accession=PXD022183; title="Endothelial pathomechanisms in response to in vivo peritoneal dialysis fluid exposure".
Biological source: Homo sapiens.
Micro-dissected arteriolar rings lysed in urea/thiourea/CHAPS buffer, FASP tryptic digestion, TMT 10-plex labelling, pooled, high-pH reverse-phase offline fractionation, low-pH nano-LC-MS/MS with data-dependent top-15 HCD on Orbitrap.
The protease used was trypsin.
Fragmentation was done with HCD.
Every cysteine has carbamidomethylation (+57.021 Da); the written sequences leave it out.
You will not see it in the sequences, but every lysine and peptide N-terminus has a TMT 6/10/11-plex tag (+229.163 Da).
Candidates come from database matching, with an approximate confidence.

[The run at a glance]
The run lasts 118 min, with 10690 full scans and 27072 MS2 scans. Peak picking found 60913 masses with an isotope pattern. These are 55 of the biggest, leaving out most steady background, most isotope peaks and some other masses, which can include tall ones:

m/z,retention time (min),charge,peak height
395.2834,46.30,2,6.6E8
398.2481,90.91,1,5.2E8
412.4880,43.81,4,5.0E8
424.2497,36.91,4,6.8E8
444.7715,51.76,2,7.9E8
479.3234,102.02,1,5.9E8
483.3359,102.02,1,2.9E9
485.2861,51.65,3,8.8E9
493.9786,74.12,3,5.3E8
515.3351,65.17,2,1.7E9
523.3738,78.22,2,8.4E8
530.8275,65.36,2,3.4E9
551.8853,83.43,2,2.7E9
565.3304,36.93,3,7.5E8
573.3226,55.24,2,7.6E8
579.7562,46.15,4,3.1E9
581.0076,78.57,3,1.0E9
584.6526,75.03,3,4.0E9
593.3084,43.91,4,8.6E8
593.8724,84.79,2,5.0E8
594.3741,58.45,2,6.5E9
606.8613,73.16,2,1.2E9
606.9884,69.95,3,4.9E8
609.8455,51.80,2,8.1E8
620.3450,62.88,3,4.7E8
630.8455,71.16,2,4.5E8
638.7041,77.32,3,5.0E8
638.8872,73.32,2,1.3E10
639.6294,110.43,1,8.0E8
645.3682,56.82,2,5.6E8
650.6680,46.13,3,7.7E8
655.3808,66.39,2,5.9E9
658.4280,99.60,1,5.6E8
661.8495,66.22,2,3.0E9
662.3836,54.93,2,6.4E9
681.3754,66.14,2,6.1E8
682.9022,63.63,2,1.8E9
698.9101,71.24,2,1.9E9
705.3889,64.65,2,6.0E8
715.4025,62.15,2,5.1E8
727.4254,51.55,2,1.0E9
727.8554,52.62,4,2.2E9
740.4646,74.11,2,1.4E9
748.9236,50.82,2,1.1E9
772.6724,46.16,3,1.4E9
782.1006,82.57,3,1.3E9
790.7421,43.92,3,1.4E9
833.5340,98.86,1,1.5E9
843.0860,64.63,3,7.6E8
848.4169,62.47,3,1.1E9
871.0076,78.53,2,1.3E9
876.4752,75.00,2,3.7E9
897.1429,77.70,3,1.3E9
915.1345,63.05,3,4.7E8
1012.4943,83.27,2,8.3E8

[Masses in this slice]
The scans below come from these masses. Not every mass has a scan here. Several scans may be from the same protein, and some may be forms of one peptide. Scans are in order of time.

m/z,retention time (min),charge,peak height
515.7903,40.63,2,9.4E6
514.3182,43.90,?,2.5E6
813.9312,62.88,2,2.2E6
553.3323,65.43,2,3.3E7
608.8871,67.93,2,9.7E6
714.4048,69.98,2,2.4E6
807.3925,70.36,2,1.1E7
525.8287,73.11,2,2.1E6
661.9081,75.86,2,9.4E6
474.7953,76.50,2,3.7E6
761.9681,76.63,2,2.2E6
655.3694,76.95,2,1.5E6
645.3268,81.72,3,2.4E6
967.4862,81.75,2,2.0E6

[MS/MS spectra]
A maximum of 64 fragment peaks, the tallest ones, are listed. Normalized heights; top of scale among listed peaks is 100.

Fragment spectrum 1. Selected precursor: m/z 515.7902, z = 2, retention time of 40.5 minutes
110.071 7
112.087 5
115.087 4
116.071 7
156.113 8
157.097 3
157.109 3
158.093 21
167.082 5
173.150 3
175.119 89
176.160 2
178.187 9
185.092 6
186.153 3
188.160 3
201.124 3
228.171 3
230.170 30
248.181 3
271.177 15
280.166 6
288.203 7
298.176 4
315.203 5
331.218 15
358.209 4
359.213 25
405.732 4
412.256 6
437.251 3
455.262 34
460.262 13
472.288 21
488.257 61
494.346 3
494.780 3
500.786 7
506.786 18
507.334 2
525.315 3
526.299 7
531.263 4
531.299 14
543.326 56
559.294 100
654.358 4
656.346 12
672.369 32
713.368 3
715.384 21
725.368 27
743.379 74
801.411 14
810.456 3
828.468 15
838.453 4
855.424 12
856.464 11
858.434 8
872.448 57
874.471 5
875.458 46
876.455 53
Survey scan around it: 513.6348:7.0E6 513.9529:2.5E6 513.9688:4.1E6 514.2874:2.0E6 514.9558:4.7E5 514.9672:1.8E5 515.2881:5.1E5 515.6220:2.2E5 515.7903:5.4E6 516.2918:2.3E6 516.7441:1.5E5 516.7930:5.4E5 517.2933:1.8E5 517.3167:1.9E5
Possible identities:
1. EEAPSLR | secure, 99%
Ions assigned:
559.294 b_3
175.119 y_1
743.379 b_5
488.257 b_2
543.326 y_5
455.262 y_4-NH3
672.369 y_6
230.170 whole tag
725.368 b_5-H2O
359.213 b_1
472.288 y_4
715.384 a_5
158.093 y_1-NH3
506.786 parent-H2O²⁺
271.177 y_2-NH3
828.468 a_6
331.218 a_1
531.299 a_3
460.262 a_2
656.346 b_4
856.464 b_6
288.203 y_2
526.299 y_5-NH3
185.092 int. PS
280.166 int. PSL-H2O
167.082 int. PS-H2O
112.087 immonium R-NH3
358.209 y_3-NH3
298.176 int. PSL
654.358 y_6-H2O
838.453 b_6-H2O
157.097 int. PS-CO
157.109 y_1-H2O
525.315 y_5-H2O
201.124 int. SL

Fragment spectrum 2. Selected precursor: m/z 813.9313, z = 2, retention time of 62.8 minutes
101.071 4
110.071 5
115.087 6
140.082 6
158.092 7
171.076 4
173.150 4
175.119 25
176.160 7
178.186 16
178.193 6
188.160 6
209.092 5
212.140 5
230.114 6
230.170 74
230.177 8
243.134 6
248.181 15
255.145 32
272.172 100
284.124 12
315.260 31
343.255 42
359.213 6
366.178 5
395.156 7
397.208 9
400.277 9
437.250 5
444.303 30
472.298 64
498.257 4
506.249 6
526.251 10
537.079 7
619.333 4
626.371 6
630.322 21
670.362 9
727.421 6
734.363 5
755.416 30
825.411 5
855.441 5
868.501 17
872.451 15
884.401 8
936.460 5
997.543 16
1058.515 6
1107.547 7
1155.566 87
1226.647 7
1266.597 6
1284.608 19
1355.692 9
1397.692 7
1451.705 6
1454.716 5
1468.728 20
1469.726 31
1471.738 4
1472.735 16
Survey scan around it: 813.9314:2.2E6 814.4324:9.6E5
Possible identities:
1. LEPGELETQEPR | secure, 99%
Ions assigned:
272.172 y_2
1155.566 y_10
230.170 whole tag
472.298 b_2
343.255 b_1
255.145 y_2-NH3
315.260 a_1
755.416 b_5
444.303 a_2
175.119 y_1
630.322 y_5
1284.608 y_11
868.501 b_6
997.543 b_7
872.451 y_7
284.124 int. EPG
526.251 int. PGELE
1355.692 b_10
397.208 int. PGEL
158.092 y_1-NH3
1226.647 b_9
626.371 b_4
727.421 a_5
1058.515 y_9
1266.597 y_11-H2O
243.134 int. EL
230.114 int. TQ
101.071 immonium Q

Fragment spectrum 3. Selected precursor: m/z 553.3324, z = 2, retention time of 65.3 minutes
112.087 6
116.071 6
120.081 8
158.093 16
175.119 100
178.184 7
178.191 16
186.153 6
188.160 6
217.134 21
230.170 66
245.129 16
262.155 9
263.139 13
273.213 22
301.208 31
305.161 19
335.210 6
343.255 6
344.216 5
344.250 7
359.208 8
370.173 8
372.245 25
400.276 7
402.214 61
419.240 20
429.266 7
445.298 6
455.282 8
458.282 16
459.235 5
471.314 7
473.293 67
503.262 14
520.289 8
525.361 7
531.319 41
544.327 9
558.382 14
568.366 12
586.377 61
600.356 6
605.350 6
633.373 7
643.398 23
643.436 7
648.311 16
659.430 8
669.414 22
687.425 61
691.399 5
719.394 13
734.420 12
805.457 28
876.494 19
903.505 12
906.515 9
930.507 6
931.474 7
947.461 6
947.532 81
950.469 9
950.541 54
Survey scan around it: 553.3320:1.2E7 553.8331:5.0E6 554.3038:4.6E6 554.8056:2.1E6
Possible identities:
1. AATITPFR | secure, 99%
Ions assigned:
175.119 y_1
473.293 b_3
230.170 whole tag
402.214 y_3-NH3
586.377 b_4
687.425 b_5
301.208 b_1
805.457 y_7
372.245 b_2
669.414 b_5-H2O
273.213 a_1
217.134 int. PF-CO
419.240 y_3
305.161 y_2-NH3
158.093 y_1-NH3
245.129 int. PF
503.262 y_4-NH3
558.382 a_4
568.366 b_4-H2O
734.420 y_6
544.327 parent-H2O²⁺
455.282 b_3-H2O
520.289 y_4
659.430 a_5
120.081 immonium F
344.250 a_2
633.373 y_5
112.087 immonium R-NH3
445.298 a_3

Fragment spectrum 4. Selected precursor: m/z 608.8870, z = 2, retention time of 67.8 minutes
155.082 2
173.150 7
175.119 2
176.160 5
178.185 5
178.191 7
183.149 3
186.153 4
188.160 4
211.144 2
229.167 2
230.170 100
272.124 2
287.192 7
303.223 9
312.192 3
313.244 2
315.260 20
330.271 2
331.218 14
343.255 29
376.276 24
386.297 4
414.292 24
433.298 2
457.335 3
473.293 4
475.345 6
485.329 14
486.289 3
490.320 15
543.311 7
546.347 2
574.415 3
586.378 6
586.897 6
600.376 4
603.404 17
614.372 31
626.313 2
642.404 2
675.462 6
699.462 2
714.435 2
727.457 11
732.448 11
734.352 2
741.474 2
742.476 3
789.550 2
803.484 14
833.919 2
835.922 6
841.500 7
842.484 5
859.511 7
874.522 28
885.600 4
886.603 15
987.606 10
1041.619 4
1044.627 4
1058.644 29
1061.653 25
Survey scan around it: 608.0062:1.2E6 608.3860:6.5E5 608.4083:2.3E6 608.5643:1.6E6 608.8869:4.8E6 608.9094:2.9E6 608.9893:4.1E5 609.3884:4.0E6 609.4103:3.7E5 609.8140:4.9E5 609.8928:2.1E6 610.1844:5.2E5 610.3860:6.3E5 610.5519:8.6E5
Possible identities:
1. LAAELNK | secure, 99%
Ions assigned:
230.170 whole tag
614.372 b_4
343.255 b_1
874.522 y_6
376.276 y_1
414.292 b_2
315.260 a_1
603.404 y_3
490.320 y_2
803.484 y_5
485.329 b_3
727.457 b_5
732.448 y_4
841.500 b_6
586.378 y_3-NH3
386.297 a_2
600.376 parent-NH3²⁺
473.293 y_2-NH3
457.335 a_3
699.462 a_5
272.124 int. AAE
714.435 y_4-H2O
Probable second peptide in the scan: TPITVVK [z=2] - y_2 475.345, y_3 574.415, b_4 642.404, y_4 675.462, b_5 741.474, y_6 885.600

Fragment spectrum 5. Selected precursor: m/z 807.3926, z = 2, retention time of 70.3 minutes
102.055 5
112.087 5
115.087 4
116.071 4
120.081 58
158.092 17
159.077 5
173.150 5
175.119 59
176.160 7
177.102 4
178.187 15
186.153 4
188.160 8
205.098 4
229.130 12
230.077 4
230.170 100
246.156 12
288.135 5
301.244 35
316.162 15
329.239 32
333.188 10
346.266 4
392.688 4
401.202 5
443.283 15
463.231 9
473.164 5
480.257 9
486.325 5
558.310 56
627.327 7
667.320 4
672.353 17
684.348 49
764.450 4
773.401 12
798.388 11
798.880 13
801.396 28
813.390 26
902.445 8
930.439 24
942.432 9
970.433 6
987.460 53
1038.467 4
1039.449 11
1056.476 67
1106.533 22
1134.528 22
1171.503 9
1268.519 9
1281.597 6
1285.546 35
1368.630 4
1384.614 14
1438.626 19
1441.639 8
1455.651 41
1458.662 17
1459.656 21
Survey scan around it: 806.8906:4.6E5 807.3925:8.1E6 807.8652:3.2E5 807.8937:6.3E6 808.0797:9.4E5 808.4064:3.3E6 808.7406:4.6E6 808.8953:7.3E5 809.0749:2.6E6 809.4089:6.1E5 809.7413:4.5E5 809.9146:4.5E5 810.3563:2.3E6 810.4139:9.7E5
Possible identities:
1. VNDNEEGFFSAR | secure, 99%
Ions assigned:
230.170 whole tag
1056.476 y_9
175.119 y_1
120.081 immonium F
558.310 b_3
987.460 b_7
684.348 y_6
301.244 a_1
1285.546 y_11
329.239 b_1
801.396 b_5
813.390 y_7
930.439 b_6
1134.528 b_8
1106.533 a_8
158.092 y_1-NH3
672.353 b_4
443.283 b_2
316.162 y_3-NH3
798.880 parent-NH3²⁺
773.401 a_5
246.156 y_2
229.130 y_2-NH3
1039.449 y_9-NH3
798.388 parent-H2O²⁺
333.188 y_3
480.257 y_4
463.231 y_4-NH3
1268.519 y_11-NH3
942.432 y_8
1171.503 y_10
902.445 a_6
627.327 y_5
970.433 b_7-NH3
1281.597 b_9
112.087 immonium R-NH3
473.164 int. NDNE
102.055 immonium E
159.077 int. SA
177.102 int. GF-CO
1038.467 y_9-H2O
1368.630 b_10
205.098 int. GF
667.320 y_6-NH3
230.077 int. ND

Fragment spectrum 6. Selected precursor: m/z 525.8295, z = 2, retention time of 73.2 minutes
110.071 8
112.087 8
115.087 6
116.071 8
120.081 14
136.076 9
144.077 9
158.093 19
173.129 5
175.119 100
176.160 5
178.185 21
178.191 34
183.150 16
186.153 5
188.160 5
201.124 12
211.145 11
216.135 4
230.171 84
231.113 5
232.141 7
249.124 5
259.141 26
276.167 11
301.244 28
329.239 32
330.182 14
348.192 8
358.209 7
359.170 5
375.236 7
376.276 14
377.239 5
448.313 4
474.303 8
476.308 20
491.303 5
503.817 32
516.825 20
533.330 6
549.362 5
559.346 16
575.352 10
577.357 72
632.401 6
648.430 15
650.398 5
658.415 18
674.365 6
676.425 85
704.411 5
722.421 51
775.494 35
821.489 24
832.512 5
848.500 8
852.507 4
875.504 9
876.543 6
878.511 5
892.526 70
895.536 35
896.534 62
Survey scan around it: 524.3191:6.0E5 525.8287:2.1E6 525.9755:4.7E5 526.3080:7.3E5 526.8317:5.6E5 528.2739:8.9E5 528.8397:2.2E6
Possible identities:
1. VFTVVTR | secure, 99%
Ions assigned:
175.119 y_1
676.425 b_4
230.171 whole tag
577.357 b_3
722.421 y_6
775.494 b_5
329.239 b_1
301.244 a_1
259.141 y_2-NH3
476.308 b_2
516.825 parent-H2O²⁺
158.093 y_1-NH3
658.415 b_4-H2O
559.346 b_3-H2O
648.430 a_4
120.081 immonium F
330.182 int. FTV-H2O
201.124 int. TV
276.167 y_2
575.352 y_5
474.303 y_4
112.087 immonium R-NH3
348.192 int. FTV
358.209 y_3-NH3
375.236 y_3
876.543 b_6
173.129 int. TV-CO
231.113 int. FT-H2O
249.124 int. FT
549.362 a_3
704.411 y_6-H2O
448.313 a_2

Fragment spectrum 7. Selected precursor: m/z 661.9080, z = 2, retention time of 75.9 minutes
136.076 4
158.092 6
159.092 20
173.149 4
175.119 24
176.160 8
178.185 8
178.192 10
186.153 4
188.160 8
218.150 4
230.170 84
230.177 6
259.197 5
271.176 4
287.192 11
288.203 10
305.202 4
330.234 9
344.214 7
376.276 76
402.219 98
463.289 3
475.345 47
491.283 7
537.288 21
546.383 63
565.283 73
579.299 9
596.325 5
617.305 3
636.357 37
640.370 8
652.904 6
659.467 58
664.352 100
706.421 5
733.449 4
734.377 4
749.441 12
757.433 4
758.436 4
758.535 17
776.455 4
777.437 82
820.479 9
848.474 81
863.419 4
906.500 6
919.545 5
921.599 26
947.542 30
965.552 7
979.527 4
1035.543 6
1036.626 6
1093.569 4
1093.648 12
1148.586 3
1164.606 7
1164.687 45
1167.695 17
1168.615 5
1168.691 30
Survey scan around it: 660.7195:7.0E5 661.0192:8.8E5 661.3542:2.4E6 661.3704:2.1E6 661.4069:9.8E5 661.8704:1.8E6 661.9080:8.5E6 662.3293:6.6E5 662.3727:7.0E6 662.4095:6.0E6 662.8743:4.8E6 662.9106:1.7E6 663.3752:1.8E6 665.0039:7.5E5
Possible identities:
1. GDYVLAVK | secure, 99%
Ions assigned:
664.352 b_4
402.219 b_2
230.170 whole tag
777.437 b_5
848.474 b_6
376.276 y_1
565.283 b_3
546.383 y_3
659.467 y_4
475.345 y_2
636.357 a_4
947.542 b_7
921.599 y_6
537.288 a_3
758.535 y_5
749.441 a_5
287.192 b_1
820.479 a_6
330.234 y_4²⁺
1036.626 y_7
652.904 parent-H2O²⁺
919.545 a_7
259.197 a_1
136.076 immonium Y

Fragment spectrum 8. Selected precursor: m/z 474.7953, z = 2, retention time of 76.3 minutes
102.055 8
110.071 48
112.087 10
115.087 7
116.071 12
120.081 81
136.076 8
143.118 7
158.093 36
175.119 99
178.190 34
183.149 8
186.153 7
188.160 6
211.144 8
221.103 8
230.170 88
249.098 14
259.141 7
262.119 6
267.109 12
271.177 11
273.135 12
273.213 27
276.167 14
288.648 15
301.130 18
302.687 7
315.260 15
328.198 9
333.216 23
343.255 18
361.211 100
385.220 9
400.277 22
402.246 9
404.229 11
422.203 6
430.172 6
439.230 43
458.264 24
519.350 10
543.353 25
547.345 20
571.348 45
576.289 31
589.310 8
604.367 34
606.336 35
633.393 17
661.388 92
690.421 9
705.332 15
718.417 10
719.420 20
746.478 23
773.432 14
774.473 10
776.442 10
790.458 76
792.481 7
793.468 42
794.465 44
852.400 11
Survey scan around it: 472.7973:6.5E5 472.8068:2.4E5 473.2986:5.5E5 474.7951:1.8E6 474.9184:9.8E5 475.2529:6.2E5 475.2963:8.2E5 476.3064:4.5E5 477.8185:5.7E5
Possible identities:
1. LGFGGLR | secure, 98%
Ions assigned:
175.119 y_1
661.388 b_5
230.170 whole tag
120.081 immonium F
158.093 y_1-NH3
606.336 y_6
604.367 b_4
746.478 a_6
400.277 b_2
547.345 b_3
343.255 b_1
633.393 a_5
315.260 a_1
271.177 y_2-NH3
774.473 b_6
112.087 immonium R-NH3
519.350 a_3
385.220 y_4-NH3
328.198 y_3-NH3
402.246 y_4
589.310 y_6-NH3
262.119 int. GFG

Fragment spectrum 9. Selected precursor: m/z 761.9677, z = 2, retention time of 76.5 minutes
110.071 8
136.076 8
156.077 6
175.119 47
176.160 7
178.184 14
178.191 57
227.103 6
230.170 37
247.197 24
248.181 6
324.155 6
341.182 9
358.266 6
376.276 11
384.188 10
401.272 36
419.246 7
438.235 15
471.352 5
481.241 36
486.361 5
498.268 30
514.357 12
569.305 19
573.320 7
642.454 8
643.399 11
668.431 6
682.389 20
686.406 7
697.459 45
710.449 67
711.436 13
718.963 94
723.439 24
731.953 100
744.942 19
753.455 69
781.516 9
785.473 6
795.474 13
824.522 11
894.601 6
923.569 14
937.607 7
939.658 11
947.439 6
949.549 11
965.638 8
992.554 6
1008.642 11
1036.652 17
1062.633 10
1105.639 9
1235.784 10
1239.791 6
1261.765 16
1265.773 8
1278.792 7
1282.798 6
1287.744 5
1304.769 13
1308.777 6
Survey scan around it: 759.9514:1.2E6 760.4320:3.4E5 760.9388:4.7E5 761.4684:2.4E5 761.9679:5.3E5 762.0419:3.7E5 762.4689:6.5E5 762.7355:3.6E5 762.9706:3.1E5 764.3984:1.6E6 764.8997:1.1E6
Possible identities: no reliable match

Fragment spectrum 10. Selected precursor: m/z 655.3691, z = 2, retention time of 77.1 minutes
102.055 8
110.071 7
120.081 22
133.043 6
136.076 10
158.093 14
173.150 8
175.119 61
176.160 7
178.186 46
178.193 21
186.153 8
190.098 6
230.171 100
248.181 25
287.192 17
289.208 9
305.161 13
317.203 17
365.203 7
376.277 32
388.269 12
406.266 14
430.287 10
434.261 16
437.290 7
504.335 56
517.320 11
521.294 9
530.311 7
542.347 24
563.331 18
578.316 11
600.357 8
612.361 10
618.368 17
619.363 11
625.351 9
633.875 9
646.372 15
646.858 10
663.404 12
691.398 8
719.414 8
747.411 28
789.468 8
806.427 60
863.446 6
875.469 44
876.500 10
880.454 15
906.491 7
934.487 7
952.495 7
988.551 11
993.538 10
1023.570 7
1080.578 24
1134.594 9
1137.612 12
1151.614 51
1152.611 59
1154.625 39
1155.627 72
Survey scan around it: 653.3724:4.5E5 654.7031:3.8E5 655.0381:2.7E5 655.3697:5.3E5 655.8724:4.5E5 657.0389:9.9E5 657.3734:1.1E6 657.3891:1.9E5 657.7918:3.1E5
Possible identities:
1. SLSTEQLFR | secure, 99%
Ions assigned:
230.171 whole tag
175.119 y_1
875.469 b_6
747.411 b_5
120.081 immonium F
563.331 y_4
618.368 b_4
317.203 b_1
880.454 y_7
646.372 parent-H2O²⁺
158.093 y_1-NH3
305.161 y_2-NH3
988.551 b_7
517.320 b_3
430.287 b_2
993.538 y_8
646.858 parent-NH3²⁺
289.208 a_1
600.357 b_4-H2O
102.055 immonium E
719.414 a_5

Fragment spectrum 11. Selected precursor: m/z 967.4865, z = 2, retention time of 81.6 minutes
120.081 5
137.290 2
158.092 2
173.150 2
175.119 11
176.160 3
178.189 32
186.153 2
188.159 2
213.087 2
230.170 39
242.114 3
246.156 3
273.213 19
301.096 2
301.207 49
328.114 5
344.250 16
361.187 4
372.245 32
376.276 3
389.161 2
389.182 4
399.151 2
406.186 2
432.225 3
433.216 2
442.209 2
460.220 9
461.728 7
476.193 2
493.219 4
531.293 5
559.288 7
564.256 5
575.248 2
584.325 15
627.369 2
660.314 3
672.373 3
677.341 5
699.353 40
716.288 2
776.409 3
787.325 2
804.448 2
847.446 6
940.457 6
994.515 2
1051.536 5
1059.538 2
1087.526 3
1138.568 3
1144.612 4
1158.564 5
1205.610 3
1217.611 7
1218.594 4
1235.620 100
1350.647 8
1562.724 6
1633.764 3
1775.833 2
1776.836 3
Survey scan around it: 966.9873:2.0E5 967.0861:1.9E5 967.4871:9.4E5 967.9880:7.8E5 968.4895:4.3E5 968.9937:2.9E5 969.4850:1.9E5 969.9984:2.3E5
Possible identities:
1. AAPDDPSGFAVLASCAR | secure, 99%
Ions assigned:
1235.620 y_12
301.207 b_1
699.353 b_5
230.170 whole tag
372.245 b_2
273.213 a_1
344.250 a_2
584.325 b_4
175.119 y_1
460.220 int. PSGFA
1350.647 y_13
1217.611 y_12-H2O
559.288 int. PSGFAV
1562.724 y_15
940.457 b_8
847.446 y_8
677.341 y_6
120.081 immonium F
328.114 int. PDD
1158.564 b_10
564.256 y_5
1051.536 y_10
389.182 int. PSGF
1218.594 y_12-NH3
493.219 y_4
1138.568 y_11
246.156 y_2
1633.764 y_16
1087.526 b_9
776.409 y_7
242.114 int. PSG
660.314 y_6-NH3
994.515 y_9
213.087 int. PD
389.161 y_3-NH3
399.151 int. APDD
476.193 y_4-NH3
158.092 y_1-NH3
406.186 y_3
1059.538 a_9

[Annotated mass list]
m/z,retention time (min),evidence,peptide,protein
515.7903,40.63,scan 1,EEAPSLR,FGB
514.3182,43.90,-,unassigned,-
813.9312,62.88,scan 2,LEPGELETQEPR,CROCC
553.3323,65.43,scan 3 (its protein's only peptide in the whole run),AATITPFR,NNT (rests on one peptide)
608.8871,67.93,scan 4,LAAELNK,PCCA (or a close relative)
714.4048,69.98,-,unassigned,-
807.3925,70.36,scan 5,VNDNEEGFFSAR,FGB
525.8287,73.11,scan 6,VFTVVTR,FLNB
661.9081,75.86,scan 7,GDYVLAVK,FLNB
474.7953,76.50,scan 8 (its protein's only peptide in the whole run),LGFGGLR,PDXP (rests on one peptide)
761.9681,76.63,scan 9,unassigned,-
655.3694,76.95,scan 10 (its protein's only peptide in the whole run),SLSTEQLFR,ARMC8 (rests on one peptide)
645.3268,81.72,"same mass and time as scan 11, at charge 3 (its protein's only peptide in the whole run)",AAPDDPSGFAVLASCAR,SHPK (rests on one peptide)
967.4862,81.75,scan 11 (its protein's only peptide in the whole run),AAPDDPSGFAVLASCAR,SHPK (rests on one peptide)

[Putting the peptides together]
- Scans 1 and 5: 2 peptides of Fibrinogen beta chain (FGB, P02675). These scans cover residues 33-44 and 54-60 of its 491 residues.
- Scans 6 and 7: 2 peptides of Filamin-B (FLNB, O75369). These scans cover residues 1348-1354 and 2579-2586 of its 2602 residues.